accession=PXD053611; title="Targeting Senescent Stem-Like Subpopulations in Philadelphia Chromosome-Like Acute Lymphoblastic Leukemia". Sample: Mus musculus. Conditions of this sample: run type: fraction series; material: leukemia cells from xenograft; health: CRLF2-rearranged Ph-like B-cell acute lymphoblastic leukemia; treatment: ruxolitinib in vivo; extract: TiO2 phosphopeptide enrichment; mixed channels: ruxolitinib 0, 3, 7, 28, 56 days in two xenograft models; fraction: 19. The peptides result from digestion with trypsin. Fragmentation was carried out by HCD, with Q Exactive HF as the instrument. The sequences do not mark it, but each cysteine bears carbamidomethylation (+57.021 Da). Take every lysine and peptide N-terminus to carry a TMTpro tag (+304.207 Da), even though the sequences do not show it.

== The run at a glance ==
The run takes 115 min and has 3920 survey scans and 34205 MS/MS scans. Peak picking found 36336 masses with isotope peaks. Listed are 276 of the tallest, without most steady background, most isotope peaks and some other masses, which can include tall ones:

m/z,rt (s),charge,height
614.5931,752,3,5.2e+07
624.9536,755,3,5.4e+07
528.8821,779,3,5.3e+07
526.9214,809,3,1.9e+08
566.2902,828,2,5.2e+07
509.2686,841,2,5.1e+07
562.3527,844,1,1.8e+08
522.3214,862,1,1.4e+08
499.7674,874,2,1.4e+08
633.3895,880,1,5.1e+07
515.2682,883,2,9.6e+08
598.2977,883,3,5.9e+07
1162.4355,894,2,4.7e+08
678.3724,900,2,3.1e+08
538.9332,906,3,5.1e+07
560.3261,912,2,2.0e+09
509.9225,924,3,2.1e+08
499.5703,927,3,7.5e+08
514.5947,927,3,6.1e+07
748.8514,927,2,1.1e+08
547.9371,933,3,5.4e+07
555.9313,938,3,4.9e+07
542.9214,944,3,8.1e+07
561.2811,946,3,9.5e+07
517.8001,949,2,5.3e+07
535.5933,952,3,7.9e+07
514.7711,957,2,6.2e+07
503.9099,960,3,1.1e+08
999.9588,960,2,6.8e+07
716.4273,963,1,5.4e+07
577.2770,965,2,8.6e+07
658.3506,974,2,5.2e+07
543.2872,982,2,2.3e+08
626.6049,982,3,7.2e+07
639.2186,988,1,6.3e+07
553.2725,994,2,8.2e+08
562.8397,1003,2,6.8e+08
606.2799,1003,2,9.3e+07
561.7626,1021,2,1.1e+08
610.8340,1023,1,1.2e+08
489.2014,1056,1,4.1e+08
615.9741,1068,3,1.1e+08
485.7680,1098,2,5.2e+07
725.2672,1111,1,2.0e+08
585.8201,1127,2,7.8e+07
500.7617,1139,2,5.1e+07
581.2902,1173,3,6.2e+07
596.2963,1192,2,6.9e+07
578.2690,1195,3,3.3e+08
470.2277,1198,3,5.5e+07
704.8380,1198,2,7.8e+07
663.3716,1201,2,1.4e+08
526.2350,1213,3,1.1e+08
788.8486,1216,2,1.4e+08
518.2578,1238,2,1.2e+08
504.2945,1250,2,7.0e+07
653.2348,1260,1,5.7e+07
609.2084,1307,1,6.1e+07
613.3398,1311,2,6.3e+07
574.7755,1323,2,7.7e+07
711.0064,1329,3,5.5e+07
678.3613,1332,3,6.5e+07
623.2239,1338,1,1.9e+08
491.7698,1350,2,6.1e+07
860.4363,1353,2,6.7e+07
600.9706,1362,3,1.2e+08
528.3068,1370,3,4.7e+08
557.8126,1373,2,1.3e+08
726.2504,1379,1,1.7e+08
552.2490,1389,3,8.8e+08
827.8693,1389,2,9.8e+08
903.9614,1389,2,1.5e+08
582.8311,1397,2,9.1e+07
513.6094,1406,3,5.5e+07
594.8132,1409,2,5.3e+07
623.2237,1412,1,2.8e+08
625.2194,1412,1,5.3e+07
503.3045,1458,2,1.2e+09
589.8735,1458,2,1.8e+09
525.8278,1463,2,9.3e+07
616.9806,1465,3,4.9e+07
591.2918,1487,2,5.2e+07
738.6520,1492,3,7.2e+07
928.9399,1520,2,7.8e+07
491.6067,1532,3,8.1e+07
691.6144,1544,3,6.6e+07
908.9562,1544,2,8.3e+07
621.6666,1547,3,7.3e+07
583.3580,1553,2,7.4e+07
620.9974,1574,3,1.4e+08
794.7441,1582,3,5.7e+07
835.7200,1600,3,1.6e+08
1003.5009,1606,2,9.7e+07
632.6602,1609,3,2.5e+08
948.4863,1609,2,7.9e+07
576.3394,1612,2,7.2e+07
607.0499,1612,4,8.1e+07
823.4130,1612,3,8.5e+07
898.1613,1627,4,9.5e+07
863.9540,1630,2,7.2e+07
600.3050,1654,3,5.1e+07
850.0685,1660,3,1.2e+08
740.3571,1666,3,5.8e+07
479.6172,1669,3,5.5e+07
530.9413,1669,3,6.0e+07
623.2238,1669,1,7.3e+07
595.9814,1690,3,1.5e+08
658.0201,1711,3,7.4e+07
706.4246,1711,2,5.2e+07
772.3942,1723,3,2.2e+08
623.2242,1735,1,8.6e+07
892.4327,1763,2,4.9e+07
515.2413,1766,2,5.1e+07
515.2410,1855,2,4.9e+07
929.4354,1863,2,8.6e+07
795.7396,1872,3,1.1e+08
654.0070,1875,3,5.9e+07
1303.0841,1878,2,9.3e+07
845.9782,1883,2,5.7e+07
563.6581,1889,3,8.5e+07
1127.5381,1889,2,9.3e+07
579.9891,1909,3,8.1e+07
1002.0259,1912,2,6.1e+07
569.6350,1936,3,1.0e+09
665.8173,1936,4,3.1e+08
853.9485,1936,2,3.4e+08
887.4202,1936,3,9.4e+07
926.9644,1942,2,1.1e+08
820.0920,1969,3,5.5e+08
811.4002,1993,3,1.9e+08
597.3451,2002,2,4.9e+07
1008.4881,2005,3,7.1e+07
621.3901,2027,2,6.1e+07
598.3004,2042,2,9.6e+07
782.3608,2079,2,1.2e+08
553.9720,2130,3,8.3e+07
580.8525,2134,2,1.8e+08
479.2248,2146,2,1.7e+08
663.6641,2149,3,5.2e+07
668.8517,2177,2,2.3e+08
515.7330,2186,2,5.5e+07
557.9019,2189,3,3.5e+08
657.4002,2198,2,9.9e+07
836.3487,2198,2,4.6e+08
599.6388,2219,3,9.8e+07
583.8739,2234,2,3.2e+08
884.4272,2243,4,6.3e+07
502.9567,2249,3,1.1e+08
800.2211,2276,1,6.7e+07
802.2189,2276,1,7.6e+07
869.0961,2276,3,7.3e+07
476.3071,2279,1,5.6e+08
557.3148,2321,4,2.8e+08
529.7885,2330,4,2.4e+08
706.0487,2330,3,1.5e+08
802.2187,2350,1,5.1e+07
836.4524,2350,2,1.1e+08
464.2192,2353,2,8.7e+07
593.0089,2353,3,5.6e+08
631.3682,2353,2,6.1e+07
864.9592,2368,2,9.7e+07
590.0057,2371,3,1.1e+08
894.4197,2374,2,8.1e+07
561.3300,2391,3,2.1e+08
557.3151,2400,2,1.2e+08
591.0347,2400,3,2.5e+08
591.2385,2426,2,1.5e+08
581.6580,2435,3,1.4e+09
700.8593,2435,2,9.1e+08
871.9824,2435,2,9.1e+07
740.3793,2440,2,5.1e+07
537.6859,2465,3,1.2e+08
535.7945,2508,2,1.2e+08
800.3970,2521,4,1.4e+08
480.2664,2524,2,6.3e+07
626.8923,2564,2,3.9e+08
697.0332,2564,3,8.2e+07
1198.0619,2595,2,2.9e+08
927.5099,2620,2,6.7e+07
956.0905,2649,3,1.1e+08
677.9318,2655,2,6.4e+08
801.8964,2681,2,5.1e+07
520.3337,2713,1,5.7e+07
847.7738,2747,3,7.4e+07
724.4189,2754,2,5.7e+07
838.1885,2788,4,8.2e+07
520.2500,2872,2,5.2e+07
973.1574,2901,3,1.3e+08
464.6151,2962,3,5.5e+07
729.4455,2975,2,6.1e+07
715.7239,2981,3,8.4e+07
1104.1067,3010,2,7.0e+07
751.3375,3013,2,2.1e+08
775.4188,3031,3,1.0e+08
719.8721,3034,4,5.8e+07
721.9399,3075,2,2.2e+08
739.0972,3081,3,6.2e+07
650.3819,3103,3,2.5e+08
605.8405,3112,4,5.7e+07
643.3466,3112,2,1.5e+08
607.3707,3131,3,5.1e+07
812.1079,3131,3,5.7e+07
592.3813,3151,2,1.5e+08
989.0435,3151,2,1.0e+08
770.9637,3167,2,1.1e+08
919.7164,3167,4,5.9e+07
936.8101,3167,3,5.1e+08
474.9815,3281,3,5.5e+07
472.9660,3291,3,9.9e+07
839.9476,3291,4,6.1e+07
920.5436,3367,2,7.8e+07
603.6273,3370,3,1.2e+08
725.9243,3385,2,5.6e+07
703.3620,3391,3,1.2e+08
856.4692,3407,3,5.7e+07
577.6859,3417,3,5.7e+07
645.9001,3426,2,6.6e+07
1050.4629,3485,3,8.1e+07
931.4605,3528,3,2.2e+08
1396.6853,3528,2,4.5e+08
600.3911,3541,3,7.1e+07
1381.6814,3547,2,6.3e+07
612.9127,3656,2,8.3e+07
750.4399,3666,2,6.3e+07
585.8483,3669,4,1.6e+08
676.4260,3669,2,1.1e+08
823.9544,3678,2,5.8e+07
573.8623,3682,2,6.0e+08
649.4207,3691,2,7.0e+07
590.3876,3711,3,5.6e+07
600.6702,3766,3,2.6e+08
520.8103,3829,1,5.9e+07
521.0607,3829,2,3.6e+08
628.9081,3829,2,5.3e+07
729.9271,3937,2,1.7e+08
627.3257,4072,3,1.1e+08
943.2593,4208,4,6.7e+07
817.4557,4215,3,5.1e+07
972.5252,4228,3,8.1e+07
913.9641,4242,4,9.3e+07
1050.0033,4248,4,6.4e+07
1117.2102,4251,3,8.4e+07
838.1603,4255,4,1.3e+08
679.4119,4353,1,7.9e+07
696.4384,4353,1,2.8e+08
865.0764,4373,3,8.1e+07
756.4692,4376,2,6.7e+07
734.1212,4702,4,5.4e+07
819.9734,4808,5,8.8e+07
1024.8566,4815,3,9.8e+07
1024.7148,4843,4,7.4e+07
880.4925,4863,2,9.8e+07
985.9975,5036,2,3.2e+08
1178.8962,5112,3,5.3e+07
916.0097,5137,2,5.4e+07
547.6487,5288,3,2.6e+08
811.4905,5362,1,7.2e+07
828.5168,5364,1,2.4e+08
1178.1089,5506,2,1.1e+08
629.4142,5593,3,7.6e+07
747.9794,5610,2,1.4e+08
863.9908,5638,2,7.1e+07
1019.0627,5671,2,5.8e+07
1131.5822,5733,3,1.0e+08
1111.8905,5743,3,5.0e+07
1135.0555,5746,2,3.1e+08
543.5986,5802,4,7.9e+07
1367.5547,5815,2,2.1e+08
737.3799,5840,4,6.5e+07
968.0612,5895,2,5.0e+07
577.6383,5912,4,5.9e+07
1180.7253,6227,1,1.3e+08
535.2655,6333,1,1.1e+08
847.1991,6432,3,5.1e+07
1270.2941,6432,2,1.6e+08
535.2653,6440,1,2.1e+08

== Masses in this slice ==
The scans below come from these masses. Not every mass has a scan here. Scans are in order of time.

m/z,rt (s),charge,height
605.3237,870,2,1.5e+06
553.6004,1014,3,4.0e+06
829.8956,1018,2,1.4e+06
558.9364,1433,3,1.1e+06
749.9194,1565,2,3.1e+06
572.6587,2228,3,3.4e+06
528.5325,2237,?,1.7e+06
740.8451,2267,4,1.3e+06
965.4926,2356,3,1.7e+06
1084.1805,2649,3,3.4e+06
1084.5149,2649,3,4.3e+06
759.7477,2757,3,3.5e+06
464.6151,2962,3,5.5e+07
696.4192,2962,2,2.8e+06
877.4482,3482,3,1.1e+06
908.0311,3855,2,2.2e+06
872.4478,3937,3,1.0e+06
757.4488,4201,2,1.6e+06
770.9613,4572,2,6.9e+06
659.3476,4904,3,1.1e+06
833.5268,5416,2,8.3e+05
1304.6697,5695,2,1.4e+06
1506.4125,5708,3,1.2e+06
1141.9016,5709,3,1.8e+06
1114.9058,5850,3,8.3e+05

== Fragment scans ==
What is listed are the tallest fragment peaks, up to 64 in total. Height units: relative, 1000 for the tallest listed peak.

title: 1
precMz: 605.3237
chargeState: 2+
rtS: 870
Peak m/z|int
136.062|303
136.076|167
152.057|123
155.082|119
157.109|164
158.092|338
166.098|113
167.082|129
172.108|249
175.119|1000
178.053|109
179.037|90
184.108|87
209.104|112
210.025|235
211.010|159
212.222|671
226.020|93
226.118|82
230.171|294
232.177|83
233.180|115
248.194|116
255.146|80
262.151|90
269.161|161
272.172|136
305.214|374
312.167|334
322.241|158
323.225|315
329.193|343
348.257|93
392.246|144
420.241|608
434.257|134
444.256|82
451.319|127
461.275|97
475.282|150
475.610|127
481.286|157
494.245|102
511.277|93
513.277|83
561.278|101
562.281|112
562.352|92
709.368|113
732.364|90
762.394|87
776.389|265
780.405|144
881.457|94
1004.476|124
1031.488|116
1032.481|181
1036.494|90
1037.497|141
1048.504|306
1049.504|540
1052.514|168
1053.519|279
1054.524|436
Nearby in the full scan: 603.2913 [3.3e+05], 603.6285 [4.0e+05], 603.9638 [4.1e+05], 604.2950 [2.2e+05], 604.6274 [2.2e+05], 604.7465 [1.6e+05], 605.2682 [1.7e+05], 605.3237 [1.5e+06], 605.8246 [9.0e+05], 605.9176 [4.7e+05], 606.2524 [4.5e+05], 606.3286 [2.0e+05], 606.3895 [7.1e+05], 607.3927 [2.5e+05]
Call: ETSSATPGR (99%)
Assignments: 157.109: y1-H2O, 158.092: y1-NH3, 175.119: y1, 305.214: intact tag, 312.167: y3-NH3, 329.193: y3, 434.257: b1, 709.368: b4, 762.394: b5-H2O, 776.389: y8, 780.405: b5, 881.457: b6

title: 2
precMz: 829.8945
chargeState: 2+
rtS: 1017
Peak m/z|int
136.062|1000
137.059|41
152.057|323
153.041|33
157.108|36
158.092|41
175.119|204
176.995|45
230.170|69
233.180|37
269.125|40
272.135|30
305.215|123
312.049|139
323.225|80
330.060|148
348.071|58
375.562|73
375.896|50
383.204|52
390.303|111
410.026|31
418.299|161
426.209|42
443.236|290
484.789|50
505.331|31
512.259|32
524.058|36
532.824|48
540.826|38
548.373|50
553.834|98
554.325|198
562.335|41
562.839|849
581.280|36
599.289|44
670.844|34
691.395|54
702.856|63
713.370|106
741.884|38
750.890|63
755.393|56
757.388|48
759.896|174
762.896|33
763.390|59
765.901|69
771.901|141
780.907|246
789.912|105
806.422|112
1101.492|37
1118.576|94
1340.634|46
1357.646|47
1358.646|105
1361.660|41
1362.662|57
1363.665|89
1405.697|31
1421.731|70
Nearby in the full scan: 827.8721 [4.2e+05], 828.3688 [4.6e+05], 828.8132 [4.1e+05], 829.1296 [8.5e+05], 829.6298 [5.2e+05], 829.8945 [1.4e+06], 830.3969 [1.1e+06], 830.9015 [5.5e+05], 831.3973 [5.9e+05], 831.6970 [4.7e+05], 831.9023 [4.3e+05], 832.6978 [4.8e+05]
Call: ISGEDRSS[Phospho]PGNR (95%)
Assignments: 157.108: y1-H2O, 158.092: y1-NH3, 175.119: y1, 269.125: int(PGN), 272.135: y2-NH3, 305.215: intact tag, 390.303: a1, 418.299: b1, 426.209: y4-NH3, 443.236: y4, 505.331: b2, 512.259: y5-H3PO4, 599.289: y6-H3PO4, 691.395: b4, 755.393: y7-H3PO4, 780.907: parent-H3PO4++, 806.422: b5, 1118.576: b8-H3PO4

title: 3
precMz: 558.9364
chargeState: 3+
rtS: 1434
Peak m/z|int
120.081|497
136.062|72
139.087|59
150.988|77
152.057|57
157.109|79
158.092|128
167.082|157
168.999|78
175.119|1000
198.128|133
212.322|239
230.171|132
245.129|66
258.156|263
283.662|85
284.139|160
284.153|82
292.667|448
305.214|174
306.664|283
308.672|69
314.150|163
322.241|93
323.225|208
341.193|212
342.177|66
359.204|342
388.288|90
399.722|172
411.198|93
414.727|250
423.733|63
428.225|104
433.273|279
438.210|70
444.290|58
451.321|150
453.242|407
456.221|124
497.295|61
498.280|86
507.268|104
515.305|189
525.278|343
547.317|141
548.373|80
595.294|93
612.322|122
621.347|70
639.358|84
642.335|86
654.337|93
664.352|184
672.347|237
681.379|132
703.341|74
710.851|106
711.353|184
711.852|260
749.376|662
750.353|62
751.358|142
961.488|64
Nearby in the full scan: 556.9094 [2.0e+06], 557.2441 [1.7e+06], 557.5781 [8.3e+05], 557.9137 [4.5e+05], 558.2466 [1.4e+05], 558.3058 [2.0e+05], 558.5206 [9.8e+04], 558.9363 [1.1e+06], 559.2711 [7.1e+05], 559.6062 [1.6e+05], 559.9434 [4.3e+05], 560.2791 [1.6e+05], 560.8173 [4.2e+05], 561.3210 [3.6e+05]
Call: QNSDFPS[Phospho]PSRR (99%)
Assignments: 120.081: immonium F, 157.109: y1-H2O, 158.092: y1-NH3, 175.119: y1, 258.156: y4++, 292.667: y5-H3PO4++, 305.214: intact tag, 341.193: y6-H3PO4++, 414.727: y7-H3PO4++, 433.273: b1, 497.295: y4-H2O, 498.280: y4-NH3, 515.305: y4, 547.317: b2, 681.379: y6-H3PO4, 749.376: b4

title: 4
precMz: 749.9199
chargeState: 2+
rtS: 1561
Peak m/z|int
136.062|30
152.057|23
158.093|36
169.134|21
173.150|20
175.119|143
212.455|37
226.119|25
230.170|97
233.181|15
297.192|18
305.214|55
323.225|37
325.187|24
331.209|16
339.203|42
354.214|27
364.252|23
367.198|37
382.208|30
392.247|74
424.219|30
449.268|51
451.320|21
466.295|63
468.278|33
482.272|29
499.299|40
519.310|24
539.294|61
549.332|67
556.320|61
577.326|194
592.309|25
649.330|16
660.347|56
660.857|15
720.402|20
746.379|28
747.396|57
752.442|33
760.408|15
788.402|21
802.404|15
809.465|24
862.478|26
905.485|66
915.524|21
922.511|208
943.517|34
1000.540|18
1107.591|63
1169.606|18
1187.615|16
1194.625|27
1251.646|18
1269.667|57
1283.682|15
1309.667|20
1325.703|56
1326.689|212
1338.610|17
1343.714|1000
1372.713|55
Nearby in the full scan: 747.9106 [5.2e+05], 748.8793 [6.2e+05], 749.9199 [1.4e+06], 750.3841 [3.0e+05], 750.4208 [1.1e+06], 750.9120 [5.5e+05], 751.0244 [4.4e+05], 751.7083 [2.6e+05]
Call: SGQP[Oxidation]GPVGPAGVR (90%)
Assignments: 158.093: y1-NH3, 175.119: y1, 226.119: int(GPA), 305.214: intact tag, 325.187: int(VGPA), 331.209: y3, 364.252: a1, 367.198: int(P[Oxidation]GPV), 392.247: b1, 424.219: int(P[Oxidation]GPVG), 449.268: b2, 482.272: y5-NH3, 499.299: y5, 539.294: y6-NH3, 549.332: a3, 556.320: y6, 577.326: b3, 747.396: b5, 752.442: y8, 809.465: y9, 905.485: y10-NH3, 915.524: a7, 922.511: y10, 943.517: b7, 1000.540: b8, 1107.591: y12

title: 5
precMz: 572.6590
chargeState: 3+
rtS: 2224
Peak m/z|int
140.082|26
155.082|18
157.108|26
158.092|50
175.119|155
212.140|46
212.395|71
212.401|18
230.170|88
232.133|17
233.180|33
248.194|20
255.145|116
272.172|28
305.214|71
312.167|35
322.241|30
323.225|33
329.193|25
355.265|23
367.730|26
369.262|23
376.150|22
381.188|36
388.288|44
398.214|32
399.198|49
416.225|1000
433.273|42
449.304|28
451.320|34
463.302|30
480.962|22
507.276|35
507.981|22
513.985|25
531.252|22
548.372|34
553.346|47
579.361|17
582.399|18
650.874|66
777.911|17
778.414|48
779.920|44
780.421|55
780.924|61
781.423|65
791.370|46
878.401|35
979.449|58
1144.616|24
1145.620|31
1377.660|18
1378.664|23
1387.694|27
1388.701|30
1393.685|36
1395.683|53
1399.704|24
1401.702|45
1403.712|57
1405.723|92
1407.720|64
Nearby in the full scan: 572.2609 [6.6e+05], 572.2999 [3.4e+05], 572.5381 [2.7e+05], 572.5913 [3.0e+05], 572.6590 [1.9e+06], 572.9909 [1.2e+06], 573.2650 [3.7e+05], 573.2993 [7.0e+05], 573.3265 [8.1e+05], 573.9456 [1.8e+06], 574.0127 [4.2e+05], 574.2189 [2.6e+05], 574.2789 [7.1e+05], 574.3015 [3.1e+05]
Call: KTSPYDSGPR (99%)
Assignments: 155.082: int(GP), 157.108: y1-H2O, 158.092: y1-NH3, 175.119: y1, 255.145: y2-NH3, 272.172: y2, 305.214: intact tag, 312.167: y3-NH3, 329.193: y3, 369.262: b1++, 376.150: int(PYD), 398.214: y4-H2O, 399.198: y4-NH3, 416.225: y4, 463.302: b3++, 531.252: y5, 650.874: b6++, 791.370: y7, 878.401: y8, 979.449: y9

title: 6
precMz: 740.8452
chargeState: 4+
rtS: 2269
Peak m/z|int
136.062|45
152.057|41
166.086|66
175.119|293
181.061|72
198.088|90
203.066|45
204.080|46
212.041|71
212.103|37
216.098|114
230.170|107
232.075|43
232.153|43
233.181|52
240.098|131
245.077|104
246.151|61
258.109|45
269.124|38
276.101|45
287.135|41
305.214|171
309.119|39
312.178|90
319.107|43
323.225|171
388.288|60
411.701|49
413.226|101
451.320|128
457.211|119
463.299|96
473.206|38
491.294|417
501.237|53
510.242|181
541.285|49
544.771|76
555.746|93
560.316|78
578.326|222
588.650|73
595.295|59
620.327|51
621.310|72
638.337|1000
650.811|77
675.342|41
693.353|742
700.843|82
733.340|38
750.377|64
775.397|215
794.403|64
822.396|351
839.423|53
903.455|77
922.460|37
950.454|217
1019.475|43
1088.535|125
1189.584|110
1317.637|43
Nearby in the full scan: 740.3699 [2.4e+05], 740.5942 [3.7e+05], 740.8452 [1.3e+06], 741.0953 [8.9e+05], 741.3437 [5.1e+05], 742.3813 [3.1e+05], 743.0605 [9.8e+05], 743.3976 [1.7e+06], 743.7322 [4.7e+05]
Call: WSDEQCASQVM[Oxidation]QTGQQHPQTHR at M+1 (99%)
Assignments: 175.119: y1, 198.088: int(SQ-H2O), 203.066: int(SD), 204.080: int(CA-CO), 216.098: int(SQ), 232.075: int(CA), 240.098: int(EQ-H2O), 245.077: int(DE), 258.109: int(EQ), 269.124: int(ASQ-H2O), 276.101: int(M[Oxidation]Q), 287.135: int(ASQ), 305.214: intact tag, 312.178: y2, 319.107: int(CAS), 413.226: y3, 463.299: a1, 491.294: b1, 541.285: y4, 544.771: y9++, 560.316: b2-H2O, 578.326: b2, 595.295: y10++, 620.327: y5-H2O, 621.310: y5-NH3, 638.337: y5, 650.811: y11-NH3++, 675.342: b3-H2O, 693.353: b3, 775.397: y6, 794.403: a4, 822.396: b4, 903.455: y7, 922.460: a5, 950.454: b5, 1088.535: y9, 1189.584: y10, 1317.637: y11

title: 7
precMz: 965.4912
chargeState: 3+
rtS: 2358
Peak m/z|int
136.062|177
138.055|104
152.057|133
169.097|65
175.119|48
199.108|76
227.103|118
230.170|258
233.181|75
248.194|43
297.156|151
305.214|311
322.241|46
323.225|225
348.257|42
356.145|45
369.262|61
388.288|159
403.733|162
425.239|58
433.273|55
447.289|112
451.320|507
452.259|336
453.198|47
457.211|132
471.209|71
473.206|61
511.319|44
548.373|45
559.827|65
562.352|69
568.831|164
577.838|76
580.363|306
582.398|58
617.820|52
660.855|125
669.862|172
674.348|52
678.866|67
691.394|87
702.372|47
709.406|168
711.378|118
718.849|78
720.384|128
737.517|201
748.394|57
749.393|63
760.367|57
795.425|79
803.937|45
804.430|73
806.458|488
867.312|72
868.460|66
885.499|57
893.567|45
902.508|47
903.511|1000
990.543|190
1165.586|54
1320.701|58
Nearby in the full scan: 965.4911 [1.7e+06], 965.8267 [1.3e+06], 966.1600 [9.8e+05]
Call: KSS[Phospho]QDSDTPAQASPPEEK (80%); else KS[Phospho]SQDSDTPAQASPPEEK (20%)
Assignments for the leading candidate: 169.097: int(PA), 199.108: int(TP), 227.103: int(PE), 297.156: int(PAQ), 305.214: intact tag, 356.145: int(PEE), 369.262: b1++, 403.733: y4++, 447.289: b3-H3PO4++, 451.320: y1, 452.259: y5++, 453.198: int(PPEE), 511.319: b4-H3PO4++, 562.352: y2-H2O, 568.831: b5-H3PO4++, 580.363: y2, 617.820: b5++, 669.862: b7-H3PO4++, 691.394: y3-H2O, 709.406: y3, 718.849: b7++, 720.384: b8-H3PO4++, 737.517: b1, 760.367: b8-H2O++, 804.430: b10-H3PO4++, 806.458: y4, 868.460: b11-H3PO4++, 885.499: y5-H2O, 893.567: b3-H3PO4, 903.511: y5, 990.543: y6

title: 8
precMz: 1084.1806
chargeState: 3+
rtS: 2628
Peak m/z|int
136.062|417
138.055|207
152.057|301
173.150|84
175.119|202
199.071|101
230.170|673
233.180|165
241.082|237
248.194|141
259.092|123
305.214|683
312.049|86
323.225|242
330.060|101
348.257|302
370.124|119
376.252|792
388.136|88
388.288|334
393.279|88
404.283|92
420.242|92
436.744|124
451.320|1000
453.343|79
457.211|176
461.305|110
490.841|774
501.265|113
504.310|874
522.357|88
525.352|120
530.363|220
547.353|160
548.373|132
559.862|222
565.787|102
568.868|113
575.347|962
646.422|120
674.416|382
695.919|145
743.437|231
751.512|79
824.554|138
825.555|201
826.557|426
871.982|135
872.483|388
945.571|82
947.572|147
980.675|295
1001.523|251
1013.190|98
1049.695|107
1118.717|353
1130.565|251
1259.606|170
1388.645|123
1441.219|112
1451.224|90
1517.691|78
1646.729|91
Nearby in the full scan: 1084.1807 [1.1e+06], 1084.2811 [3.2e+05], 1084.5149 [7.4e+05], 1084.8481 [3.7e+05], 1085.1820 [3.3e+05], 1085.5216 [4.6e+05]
Call: AQAVS[Phospho]EEEEEEEGQSSS[Phospho]PKK (98%)
Assignments: 241.082: int(EE-H2O), 259.092: int(EE), 305.214: intact tag, 348.257: a1, 370.124: int(EEE-H2O), 376.252: b1, 388.136: int(EEE), 451.320: y1, 490.841: y3++, 504.310: b2, 525.352: y4-H3PO4++, 530.363: int(PK), 547.353: a3, 568.868: y5-H3PO4++, 575.347: b3, 646.422: a4, 674.416: b4, 743.437: b5-H3PO4, 872.483: b6-H3PO4, 980.675: y3, 1001.523: b7-H3PO4, 1049.695: y4-H3PO4, 1130.565: b8-H3PO4, 1259.606: b9-H3PO4, 1388.645: b10-H3PO4, 1517.691: b11-H3PO4, 1646.729: b12-H3PO4

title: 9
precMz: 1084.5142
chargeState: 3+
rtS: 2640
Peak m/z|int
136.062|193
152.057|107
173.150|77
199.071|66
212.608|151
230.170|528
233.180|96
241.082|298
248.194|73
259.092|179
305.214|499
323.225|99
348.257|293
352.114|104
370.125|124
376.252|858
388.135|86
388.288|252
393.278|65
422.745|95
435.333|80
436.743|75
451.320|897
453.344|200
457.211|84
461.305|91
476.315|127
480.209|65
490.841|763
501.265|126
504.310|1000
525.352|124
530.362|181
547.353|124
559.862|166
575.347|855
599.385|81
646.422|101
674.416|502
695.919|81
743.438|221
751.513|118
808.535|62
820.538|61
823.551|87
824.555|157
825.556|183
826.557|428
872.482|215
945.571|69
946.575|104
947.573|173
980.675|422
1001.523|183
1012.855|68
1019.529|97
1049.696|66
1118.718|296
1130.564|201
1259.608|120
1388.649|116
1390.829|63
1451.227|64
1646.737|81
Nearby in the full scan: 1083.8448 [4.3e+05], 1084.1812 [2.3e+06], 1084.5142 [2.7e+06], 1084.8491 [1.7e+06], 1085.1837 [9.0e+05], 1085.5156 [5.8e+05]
Call: AQAVS[Phospho]EEEEEEEGQSSS[Phospho]PKK at M+1 (90%)
Assignments: 241.082: int(EE-H2O), 259.092: int(EE), 305.214: intact tag, 348.257: a1, 370.125: int(EEE-H2O), 376.252: b1, 388.135: int(EEE), 451.320: y1, 476.315: a2, 490.841: y3++, 504.310: b2, 525.352: y4-H3PO4++, 530.362: int(PK), 547.353: a3, 575.347: b3, 646.422: a4, 674.416: b4, 743.438: b5-H3PO4, 872.482: b6-H3PO4, 980.675: y3, 1001.523: b7-H3PO4, 1049.696: y4-H3PO4, 1130.564: b8-H3PO4, 1259.608: b9-H3PO4, 1388.649: b10-H3PO4, 1646.737: b12-H3PO4

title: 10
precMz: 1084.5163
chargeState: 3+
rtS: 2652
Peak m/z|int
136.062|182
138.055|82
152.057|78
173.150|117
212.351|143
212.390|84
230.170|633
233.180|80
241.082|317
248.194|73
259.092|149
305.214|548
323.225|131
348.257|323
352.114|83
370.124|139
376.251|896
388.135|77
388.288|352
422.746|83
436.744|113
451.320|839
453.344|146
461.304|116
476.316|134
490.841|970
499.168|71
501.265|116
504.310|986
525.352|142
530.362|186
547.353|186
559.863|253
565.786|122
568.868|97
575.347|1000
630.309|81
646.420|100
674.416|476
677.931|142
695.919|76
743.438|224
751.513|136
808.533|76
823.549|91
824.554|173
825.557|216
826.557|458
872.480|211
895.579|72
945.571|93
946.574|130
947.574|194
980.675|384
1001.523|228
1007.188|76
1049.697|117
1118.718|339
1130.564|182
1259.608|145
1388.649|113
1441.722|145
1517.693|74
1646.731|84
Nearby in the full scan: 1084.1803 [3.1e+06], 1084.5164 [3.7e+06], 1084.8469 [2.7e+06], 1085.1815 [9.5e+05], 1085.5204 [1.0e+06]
Call: AQAVS[Phospho]EEEEEEEGQSSS[Phospho]PKK at M+1 (95%)
Assignments: 241.082: int(EE-H2O), 259.092: int(EE), 305.214: intact tag, 348.257: a1, 370.124: int(EEE-H2O), 376.251: b1, 388.135: int(EEE), 451.320: y1, 476.316: a2, 490.841: y3++, 504.310: b2, 525.352: y4-H3PO4++, 530.362: int(PK), 547.353: a3, 568.868: y5-H3PO4++, 575.347: b3, 646.420: a4, 674.416: b4, 743.438: b5-H3PO4, 872.480: b6-H3PO4, 980.675: y3, 1001.523: b7-H3PO4, 1049.697: y4-H3PO4, 1130.564: b8-H3PO4, 1259.608: b9-H3PO4, 1388.649: b10-H3PO4, 1517.693: b11-H3PO4, 1646.731: b12-H3PO4

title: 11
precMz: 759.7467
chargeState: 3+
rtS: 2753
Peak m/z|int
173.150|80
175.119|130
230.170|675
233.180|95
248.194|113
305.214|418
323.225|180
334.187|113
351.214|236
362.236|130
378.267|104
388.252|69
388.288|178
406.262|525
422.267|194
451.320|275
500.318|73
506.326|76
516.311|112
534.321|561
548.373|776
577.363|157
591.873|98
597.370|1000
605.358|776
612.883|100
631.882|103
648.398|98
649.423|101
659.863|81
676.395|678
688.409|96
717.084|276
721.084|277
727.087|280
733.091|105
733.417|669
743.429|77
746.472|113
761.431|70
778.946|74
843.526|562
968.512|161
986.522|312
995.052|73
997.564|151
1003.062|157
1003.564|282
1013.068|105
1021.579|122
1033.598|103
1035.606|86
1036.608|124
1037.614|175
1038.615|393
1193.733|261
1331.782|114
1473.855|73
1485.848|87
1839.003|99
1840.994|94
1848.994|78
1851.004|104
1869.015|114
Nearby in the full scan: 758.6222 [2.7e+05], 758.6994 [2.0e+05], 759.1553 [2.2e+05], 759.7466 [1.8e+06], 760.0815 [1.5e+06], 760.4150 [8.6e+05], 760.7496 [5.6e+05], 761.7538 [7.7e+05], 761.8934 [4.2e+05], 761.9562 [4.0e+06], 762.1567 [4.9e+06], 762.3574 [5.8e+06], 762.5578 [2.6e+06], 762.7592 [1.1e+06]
Call: TQAAGPSS[Phospho]PPRPPTPK (95%)
Assignments: 305.214: intact tag, 351.214: int(PPR), 378.267: a1, 406.262: b1, 422.267: y5++, 451.320: y1, 500.318: y6++, 506.326: a2, 516.311: b2-H2O, 534.321: b2, 548.373: y2, 577.363: a3, 597.370: y8++, 605.358: b3, 631.882: y9-H3PO4++, 648.398: a4, 649.423: y3, 676.395: b4, 727.087: parent-H3PO4+++, 733.417: b5, 746.472: y4, 843.526: y5, 986.522: b8-H3PO4, 1193.733: y8

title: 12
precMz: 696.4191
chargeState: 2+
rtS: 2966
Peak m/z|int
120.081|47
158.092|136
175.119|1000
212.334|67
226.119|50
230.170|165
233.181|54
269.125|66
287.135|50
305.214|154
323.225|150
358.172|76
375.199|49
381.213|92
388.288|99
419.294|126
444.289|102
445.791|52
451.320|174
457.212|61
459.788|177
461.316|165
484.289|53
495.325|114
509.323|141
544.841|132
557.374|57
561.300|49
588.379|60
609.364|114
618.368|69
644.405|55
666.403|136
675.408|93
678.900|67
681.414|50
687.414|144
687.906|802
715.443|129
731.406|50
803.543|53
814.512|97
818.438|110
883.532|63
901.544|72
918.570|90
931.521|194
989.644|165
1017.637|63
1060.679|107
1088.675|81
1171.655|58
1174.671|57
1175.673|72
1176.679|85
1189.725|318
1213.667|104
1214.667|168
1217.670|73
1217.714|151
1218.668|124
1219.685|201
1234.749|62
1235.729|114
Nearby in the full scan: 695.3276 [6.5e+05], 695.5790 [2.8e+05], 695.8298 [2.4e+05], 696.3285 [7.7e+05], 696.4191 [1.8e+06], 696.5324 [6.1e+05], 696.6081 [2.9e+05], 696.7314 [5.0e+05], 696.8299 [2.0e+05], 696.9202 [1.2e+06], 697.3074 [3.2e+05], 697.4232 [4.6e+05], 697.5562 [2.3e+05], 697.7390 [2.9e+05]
Call: RISAVSVAQ[Deamidated]R (99%)
Assignments: 158.092: y1-NH3, 175.119: y1, 287.135: y2-NH3, 305.214: intact tag, 358.172: y3-NH3, 375.199: y3, 459.788: b6++, 461.316: b1, 509.323: b7++, 544.841: b8++, 557.374: b2-NH3, 561.300: y5, 609.364: b9++, 644.405: b3-NH3, 687.414: parent-H2O++, 687.906: parent-NH3++, 715.443: b4-NH3, 731.406: y7, 814.512: b5-NH3, 818.438: y8, 901.544: b6-NH3, 918.570: b6, 931.521: y9, 989.644: a7, 1017.637: b7, 1060.679: a8, 1088.675: b8, 1189.725: a9, 1217.714: b9

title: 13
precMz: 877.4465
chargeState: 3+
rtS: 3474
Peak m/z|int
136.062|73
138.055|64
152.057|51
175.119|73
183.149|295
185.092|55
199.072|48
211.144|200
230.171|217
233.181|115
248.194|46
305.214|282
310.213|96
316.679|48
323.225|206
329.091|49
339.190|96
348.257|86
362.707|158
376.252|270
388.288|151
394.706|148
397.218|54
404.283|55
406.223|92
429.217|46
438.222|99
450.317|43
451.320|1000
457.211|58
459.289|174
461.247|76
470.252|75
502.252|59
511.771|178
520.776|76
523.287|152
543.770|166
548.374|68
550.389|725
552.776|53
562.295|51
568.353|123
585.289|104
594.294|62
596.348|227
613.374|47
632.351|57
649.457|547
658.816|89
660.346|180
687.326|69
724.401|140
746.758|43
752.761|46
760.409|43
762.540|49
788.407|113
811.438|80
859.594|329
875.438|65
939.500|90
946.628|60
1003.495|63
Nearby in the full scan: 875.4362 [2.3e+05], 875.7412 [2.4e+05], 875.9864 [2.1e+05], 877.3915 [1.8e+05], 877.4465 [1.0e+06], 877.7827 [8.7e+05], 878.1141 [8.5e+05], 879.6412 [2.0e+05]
Call: AM[Oxidation]HQSQTM[Oxidation]EGCSSPIVVK (99%)
Assignments: 183.149: int(PI-CO), 185.092: int(SP), 211.144: int(PI), 305.214: intact tag, 310.213: int(PIV), 348.257: a1, 376.252: b1, 394.706: b4++, 429.217: b5-H2O++, 438.222: b5++, 451.320: y1, 459.289: b2-CH4SO, 502.252: b6++, 523.287: b2, 543.770: b7-H2O++, 550.389: y2, 552.776: b7++, 596.348: b3-CH4SO, 632.351: a3, 649.457: y3, 660.346: b3, 724.401: b4-CH4SO, 760.409: a4, 762.540: y4, 788.407: b4, 811.438: b5-CH4SO, 859.594: y5, 875.438: b5, 939.500: b6-CH4SO, 946.628: y6, 1003.495: b6

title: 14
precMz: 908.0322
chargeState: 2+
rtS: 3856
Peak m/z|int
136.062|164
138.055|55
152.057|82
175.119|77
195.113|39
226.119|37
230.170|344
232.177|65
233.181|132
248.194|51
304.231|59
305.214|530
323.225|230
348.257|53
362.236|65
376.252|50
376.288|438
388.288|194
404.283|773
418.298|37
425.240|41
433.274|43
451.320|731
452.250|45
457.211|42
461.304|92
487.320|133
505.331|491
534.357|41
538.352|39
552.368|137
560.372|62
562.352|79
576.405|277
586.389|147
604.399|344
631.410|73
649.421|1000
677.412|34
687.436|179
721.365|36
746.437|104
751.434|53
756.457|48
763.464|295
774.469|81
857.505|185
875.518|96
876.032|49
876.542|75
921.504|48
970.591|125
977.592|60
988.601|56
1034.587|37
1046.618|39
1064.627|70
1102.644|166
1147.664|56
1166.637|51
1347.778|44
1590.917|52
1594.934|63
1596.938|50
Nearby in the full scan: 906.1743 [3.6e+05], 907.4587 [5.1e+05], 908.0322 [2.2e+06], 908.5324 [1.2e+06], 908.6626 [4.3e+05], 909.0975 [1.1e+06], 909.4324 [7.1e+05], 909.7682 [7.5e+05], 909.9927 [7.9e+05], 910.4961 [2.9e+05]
Call: VTVM[Oxidation]STINPTK (99%)
Assignments: 305.214: intact tag, 376.288: a1, 404.283: b1, 451.320: y1, 487.320: b2-H2O, 505.331: b2, 534.357: y2-H2O, 552.368: y2, 576.405: a3, 586.389: b3-H2O, 604.399: b3, 631.410: y3-H2O, 649.421: y3, 687.436: b4-CH4SO, 746.437: y4-NH3, 751.434: b4, 763.464: y4, 774.469: b5-CH4SO, 875.518: b6-CH4SO, 876.032: parent-CH4SO++, 876.542: y5, 921.504: b6-H2O, 977.592: y6, 988.601: b7-CH4SO, 1034.587: b7-H2O, 1046.618: y7-H2O, 1064.627: y7, 1102.644: b8-CH4SO, 1147.664: y8-CH4SO, 1166.637: b8, 1347.778: y10-CH4SO

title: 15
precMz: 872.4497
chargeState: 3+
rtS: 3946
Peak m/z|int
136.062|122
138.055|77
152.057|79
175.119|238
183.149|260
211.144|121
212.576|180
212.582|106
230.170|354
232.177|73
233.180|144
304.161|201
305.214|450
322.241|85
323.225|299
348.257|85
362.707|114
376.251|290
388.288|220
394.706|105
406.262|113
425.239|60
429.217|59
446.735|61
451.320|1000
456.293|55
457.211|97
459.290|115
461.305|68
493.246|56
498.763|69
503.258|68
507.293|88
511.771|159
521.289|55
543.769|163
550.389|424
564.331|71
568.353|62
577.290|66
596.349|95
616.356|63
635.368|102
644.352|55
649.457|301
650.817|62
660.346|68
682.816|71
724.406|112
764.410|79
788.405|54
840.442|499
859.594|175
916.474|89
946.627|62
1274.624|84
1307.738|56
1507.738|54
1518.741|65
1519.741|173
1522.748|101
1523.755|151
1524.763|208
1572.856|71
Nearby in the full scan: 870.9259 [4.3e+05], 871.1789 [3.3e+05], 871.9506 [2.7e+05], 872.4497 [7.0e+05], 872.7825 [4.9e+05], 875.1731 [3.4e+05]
Call: AM[Oxidation]HQSQTMEGCSSPIVVK at M+1 (85%); else AMHQSQTM[Oxidation]EGCSSPIVVK at M+1 (10%); else AMH[Oxidation]QSQTMEGCSSPIVVK at M+1 (5%)
Assignments for the leading candidate: 305.214: intact tag, 348.257: a1, 376.251: b1, 394.706: b4++, 429.217: b5-H2O++, 451.320: y1, 459.290: b2-CH4SO, 493.246: b6-H2O++, 543.769: b7-H2O++, 550.389: y2, 596.349: b3-CH4SO, 649.457: y3, 660.346: b3, 682.816: b9++, 724.406: b4-CH4SO, 788.405: b4, 859.594: y5, 946.627: y6

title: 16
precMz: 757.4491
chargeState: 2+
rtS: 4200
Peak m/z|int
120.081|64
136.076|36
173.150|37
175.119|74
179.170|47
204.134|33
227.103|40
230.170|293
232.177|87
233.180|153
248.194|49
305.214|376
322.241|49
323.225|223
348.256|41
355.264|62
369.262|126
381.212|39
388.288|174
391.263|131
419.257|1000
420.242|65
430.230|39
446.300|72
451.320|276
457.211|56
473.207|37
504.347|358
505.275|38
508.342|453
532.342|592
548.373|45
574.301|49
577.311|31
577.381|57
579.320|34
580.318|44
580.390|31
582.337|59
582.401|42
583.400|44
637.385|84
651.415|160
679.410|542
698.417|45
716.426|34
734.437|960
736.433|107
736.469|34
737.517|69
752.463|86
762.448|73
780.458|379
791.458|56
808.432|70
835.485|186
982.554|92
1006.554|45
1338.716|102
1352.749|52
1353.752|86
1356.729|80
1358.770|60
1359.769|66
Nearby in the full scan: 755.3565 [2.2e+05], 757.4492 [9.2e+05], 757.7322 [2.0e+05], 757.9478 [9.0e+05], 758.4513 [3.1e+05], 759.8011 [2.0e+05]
Call: NLFTPEGK (99%)
Assignments: 120.081: immonium F, 227.103: int(PE), 305.214: intact tag, 391.263: a1, 419.257: b1, 451.320: y1, 504.347: a2, 508.342: y2, 532.342: b2, 637.385: y3, 651.415: a3, 679.410: b3, 716.426: y4-H2O, 734.437: y4, 752.463: a4, 762.448: b4-H2O, 780.458: b4, 835.485: y5, 982.554: y6, 1006.554: b6

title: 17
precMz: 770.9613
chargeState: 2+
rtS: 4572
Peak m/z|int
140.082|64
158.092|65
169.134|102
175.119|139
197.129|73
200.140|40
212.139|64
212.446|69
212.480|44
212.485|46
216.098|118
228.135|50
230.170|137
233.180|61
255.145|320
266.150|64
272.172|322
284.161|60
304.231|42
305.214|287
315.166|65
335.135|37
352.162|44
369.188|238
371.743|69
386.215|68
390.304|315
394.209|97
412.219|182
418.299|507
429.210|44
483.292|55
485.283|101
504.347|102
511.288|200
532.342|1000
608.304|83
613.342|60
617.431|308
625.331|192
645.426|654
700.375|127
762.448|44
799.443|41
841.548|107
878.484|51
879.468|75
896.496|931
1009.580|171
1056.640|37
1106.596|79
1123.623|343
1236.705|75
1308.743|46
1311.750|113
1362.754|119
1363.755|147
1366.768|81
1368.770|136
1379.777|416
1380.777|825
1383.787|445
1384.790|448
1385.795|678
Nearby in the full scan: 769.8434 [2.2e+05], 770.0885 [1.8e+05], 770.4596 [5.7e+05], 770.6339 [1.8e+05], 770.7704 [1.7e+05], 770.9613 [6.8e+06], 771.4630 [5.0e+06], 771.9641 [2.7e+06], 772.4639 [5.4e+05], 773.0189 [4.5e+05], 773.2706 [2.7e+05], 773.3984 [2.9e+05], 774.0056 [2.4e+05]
Call: LNIPVSQVNPR (99%)
Assignments: 158.092: y1-NH3, 169.134: int(PV-CO), 175.119: y1, 197.129: int(PV), 200.140: int(NI-CO), 216.098: int(SQ), 228.135: int(NI), 255.145: y2-NH3, 266.150: int(PVS-H2O), 272.172: y2, 284.161: int(PVS), 305.214: intact tag, 315.166: int(VSQ), 369.188: y3-NH3, 386.215: y3, 390.304: a1, 412.219: int(PVSQ), 418.299: b1, 429.210: int(SQVN), 485.283: y4, 504.347: a2, 511.288: int(PVSQV), 532.342: b2, 613.342: y5, 617.431: a3, 625.331: int(PVSQVN), 645.426: b3, 700.375: y6, 762.448: parent-NH3++, 799.443: y7, 841.548: b5, 878.484: y8-H2O, 879.468: y8-NH3, 896.496: y8, 1009.580: y9, 1056.640: b7, 1106.596: y10-NH3, 1123.623: y10

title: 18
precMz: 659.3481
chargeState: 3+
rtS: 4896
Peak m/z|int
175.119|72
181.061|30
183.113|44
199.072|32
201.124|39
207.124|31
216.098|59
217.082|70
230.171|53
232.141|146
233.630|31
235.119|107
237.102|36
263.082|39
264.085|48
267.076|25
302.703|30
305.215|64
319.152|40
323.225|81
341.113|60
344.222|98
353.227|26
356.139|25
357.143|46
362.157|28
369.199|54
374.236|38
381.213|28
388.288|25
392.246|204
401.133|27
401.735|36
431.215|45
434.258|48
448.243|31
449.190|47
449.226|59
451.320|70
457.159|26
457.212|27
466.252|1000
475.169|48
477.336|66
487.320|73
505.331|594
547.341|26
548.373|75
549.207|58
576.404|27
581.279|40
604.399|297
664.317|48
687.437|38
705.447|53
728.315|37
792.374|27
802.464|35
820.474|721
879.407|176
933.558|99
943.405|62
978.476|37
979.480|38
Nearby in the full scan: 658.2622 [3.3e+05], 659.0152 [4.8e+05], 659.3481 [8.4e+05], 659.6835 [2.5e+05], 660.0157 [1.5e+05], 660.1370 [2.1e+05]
Call: unknown

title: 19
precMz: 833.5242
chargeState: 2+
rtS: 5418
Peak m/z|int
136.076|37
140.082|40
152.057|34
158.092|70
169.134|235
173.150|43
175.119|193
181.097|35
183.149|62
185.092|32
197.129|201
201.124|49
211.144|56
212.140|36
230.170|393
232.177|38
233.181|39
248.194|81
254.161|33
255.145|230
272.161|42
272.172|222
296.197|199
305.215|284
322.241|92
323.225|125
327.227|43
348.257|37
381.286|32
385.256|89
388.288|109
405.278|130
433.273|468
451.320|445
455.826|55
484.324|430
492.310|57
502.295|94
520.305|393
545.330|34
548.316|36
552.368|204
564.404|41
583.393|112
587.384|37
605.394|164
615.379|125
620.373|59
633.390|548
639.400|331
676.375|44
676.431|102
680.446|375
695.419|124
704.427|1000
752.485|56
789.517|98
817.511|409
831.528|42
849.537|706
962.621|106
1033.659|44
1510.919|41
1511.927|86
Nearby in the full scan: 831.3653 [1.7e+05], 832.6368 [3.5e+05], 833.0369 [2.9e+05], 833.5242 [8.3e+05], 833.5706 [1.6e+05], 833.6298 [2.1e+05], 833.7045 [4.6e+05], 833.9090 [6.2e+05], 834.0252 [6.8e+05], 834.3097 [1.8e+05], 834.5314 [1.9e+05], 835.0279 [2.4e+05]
Call: QSLALPLSTK (99%)
Assignments: 183.149: int(LP-CO), 201.124: int(SL), 211.144: int(LP), 272.161: int(SLA), 305.215: intact tag, 405.278: a1, 433.273: b1, 451.320: y1, 492.310: a2, 502.295: b2-H2O, 520.305: b2, 552.368: y2, 605.394: a3, 615.379: b3-H2O, 633.390: b3, 639.400: y3, 676.431: a4, 704.427: b4, 752.485: y4, 789.517: a5, 817.511: b5, 831.528: y5-H2O, 849.537: y5, 962.621: y6, 1033.659: y7

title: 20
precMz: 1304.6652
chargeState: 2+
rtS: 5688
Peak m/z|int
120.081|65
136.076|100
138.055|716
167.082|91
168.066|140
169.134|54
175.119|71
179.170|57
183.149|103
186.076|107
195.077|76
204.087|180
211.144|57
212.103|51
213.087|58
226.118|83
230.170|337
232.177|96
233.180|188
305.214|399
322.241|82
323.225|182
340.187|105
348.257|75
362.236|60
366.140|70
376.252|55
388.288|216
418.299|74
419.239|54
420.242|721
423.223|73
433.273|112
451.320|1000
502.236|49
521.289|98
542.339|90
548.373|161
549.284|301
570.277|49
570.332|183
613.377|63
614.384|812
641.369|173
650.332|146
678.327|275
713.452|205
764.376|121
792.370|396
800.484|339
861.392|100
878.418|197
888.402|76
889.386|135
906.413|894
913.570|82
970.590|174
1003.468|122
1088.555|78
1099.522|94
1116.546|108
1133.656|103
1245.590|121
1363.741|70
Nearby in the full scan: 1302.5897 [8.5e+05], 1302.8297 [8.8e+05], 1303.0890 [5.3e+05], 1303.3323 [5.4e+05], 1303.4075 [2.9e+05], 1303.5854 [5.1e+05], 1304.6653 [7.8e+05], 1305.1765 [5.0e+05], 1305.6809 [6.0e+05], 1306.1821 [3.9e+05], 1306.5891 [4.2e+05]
Call: DEENNPLETEYGLSVYK (99%)
Assignments: 136.076: immonium Y, 183.149: int(PL-CO), 211.144: int(PL), 212.103: int(NP), 305.214: intact tag, 340.187: int(PLE), 420.242: b1, 451.320: y1, 521.289: a2, 549.284: b2, 570.277: int(PLETE), 614.384: y2, 650.332: a3, 678.327: b3, 713.452: y3, 764.376: a4, 792.370: b4, 800.484: y4, 878.418: a5, 888.402: b5-H2O, 889.386: b5-NH3, 906.413: b5, 913.570: y5, 970.590: y6, 1003.468: b6, 1088.555: a7, 1099.522: b7-NH3, 1116.546: b7, 1133.656: y7, 1245.590: b8, 1363.741: y9

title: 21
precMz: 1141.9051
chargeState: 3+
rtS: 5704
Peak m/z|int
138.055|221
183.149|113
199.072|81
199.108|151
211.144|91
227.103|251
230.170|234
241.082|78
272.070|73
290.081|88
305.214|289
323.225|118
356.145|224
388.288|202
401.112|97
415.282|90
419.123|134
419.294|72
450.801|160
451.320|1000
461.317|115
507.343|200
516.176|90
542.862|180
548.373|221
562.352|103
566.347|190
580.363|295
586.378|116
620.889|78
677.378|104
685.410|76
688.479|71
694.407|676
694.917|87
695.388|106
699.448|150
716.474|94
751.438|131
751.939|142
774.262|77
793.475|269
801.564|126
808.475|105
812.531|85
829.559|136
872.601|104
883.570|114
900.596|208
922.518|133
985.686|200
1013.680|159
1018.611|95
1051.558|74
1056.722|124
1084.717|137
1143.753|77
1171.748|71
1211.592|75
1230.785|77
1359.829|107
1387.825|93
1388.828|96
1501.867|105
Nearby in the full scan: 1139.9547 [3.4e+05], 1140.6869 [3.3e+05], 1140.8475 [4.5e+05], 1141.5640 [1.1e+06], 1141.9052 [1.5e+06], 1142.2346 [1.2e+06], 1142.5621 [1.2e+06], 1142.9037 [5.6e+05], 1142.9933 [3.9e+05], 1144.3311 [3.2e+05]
Call: RLAALALASSENSST[Phospho]PEECEEVNEK at M+1 (45%); else RLAALALASSENSS[Phospho]TPEECEEVNEK at M+1 (25%); else RLAALALASSENS[Phospho]STPEECEEVNEK at M+1 (15%); else none of these (15%)
Assignments for the leading candidate: 199.108: int(PE-CO), 227.103: int(PE), 272.070: int(EC-H2O), 290.081: int(EC), 305.214: intact tag, 323.225: b3++, 356.145: int(PEE), 401.112: int(EEC-H2O), 415.282: b5++, 419.123: int(EEC), 450.801: b6++, 451.320: y1, 461.317: b1, 507.343: b7++, 516.176: int(PEEC), 542.862: b8++, 562.352: y2-H2O, 580.363: y2, 586.378: b9++, 620.889: b10-H2O++, 677.378: y3-NH3, 685.410: b11-H2O++, 688.479: a4, 694.407: y3, 699.448: b4-NH3, 716.474: b4, 751.438: b12++, 751.939: b12++ isotope, 774.262: int(PEECEE), 793.475: y4, 801.564: a5, 812.531: b5-NH3, 829.559: b5, 872.601: a6, 883.570: b6-NH3, 900.596: b6, 922.518: y5, 985.686: a7, 1013.680: b7, 1051.558: y6, 1056.722: a8, 1084.717: b8, 1143.753: a9, 1171.748: b9, 1211.592: y7, 1359.829: a11, 1387.825: b11, 1388.828: b11 isotope, 1501.867: b12

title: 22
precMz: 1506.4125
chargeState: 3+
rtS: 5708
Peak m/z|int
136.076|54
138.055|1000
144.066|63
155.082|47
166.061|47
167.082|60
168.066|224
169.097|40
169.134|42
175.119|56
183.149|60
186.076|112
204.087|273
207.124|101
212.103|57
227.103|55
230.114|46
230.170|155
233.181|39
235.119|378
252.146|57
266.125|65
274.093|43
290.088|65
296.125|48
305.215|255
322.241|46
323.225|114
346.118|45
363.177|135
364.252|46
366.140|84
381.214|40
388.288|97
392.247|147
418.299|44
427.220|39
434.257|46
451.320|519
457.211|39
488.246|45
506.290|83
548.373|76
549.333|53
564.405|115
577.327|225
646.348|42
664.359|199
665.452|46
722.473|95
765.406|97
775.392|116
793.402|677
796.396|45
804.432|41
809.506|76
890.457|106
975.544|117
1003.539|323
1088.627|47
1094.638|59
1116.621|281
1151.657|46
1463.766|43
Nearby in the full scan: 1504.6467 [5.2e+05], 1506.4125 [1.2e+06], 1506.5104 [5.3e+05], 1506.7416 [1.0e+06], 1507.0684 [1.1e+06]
Call: SGGASEPLLPHQPSLETQLYCGQAEGGS[Phospho]EGPSTSGTLK at M+1 (80%); else none of these (20%)
Assignments: 136.076: immonium Y, 155.082: int(GP), 207.124: int(PH-CO), 212.103: int(TQ-H2O), 227.103: int(EP), 230.114: int(TQ), 235.119: int(PH), 266.125: int(HQ), 305.215: intact tag, 346.118: int(CGQ), 363.177: int(PHQ), 364.252: a1, 392.247: b1, 427.220: int(SEPL), 451.320: y1, 506.290: b3, 549.333: a4, 564.405: y2, 577.327: b4, 646.348: b5-H2O, 664.359: b5, 665.452: y3, 722.473: y4, 765.406: a6, 775.392: b6-H2O, 793.402: b6, 809.506: y5, 890.457: b7, 975.544: a8, 1003.539: b8, 1088.627: a9, 1094.638: y8, 1116.621: b9, 1151.657: y9, 1463.766: y13-H3PO4

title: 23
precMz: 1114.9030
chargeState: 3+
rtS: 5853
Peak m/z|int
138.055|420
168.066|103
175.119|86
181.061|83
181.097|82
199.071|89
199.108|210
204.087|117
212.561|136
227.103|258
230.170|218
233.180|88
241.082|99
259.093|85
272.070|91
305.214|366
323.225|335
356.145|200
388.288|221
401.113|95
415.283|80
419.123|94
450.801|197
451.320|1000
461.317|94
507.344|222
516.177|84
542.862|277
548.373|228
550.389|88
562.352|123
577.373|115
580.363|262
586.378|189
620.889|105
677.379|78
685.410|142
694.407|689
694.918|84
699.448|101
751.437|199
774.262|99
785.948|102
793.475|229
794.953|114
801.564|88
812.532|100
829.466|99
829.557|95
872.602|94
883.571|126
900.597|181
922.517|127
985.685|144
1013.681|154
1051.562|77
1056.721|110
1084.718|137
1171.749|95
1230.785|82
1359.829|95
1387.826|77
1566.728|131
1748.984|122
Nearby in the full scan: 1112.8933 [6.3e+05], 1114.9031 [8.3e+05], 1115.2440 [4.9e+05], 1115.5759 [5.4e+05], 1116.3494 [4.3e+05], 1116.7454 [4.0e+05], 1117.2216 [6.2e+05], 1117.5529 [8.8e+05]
Call: RLAALALASSENSSTPEECEEVNEK (99%)
Assignments: 181.097: int(TP-H2O), 199.108: int(TP), 227.103: int(PE), 241.082: int(EE-H2O), 259.093: int(EE), 305.214: intact tag, 323.225: b3++, 356.145: int(PEE), 401.113: int(EEC-H2O), 415.283: b5++, 419.123: int(EEC), 450.801: b6++, 451.320: y1, 461.317: b1, 507.344: b7++, 516.177: int(PEEC), 542.862: b8++, 562.352: y2-H2O, 577.373: b9-H2O++, 580.363: y2, 586.378: b9++, 620.889: b10-H2O++, 677.379: y3-NH3, 685.410: b11-H2O++, 694.407: y3, 699.448: b4-NH3, 751.437: b12++, 774.262: int(PEECEE), 785.948: b13-H2O++, 793.475: y4, 794.953: b13++, 801.564: a5, 812.532: b5-NH3, 829.466: b14-H2O++, 829.557: b5, 872.602: a6, 883.571: b6-NH3, 900.597: b6, 922.517: y5, 985.685: a7, 1013.681: b7, 1051.562: y6, 1056.721: a8, 1084.718: b8, 1171.749: b9, 1359.829: a11, 1387.826: b11, 1566.728: y10

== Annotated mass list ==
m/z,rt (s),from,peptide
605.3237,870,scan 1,ETSSATPGR
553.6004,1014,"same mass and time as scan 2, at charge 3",ISGEDRSS[Phospho]PGNR
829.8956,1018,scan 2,ISGEDRSS[Phospho]PGNR
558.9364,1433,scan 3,QNSDFPS[Phospho]PSRR
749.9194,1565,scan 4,SGQP[Oxidation]GPVGPAGVR
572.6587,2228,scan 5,KTSPYDSGPR
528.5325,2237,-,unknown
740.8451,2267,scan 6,WSDEQCASQVM[Oxidation]QTGQQHPQTHR at M+1
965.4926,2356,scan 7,KSS[Phospho]QDSDTPAQASPPEEK (site uncertain)
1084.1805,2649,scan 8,AQAVS[Phospho]EEEEEEEGQSSS[Phospho]PKK
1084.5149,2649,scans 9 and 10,AQAVS[Phospho]EEEEEEEGQSSS[Phospho]PKK at M+1
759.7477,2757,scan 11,TQAAGPSS[Phospho]PPRPPTPK
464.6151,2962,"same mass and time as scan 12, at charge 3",RISAVSVAQ[Deamidated]R
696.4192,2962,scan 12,RISAVSVAQ[Deamidated]R
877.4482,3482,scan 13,AM[Oxidation]HQSQTM[Oxidation]EGCSSPIVVK
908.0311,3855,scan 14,VTVM[Oxidation]STINPTK
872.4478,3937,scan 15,AM[Oxidation]HQSQTMEGCSSPIVVK at M+1 (site uncertain)
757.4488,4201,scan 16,NLFTPEGK
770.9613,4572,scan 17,LNIPVSQVNPR
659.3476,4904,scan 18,unknown
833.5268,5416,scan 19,QSLALPLSTK
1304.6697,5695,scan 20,DEENNPLETEYGLSVYK
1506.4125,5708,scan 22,SGGASEPLLPHQPSLETQLYCGQAEGGS[Phospho]EGPSTSGTLK at M+1 (uncertain)
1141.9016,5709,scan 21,RLAALALASSENSST[Phospho]PEECEEVNEK at M+1 (site uncertain)
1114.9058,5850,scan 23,RLAALALASSENSSTPEECEEVNEK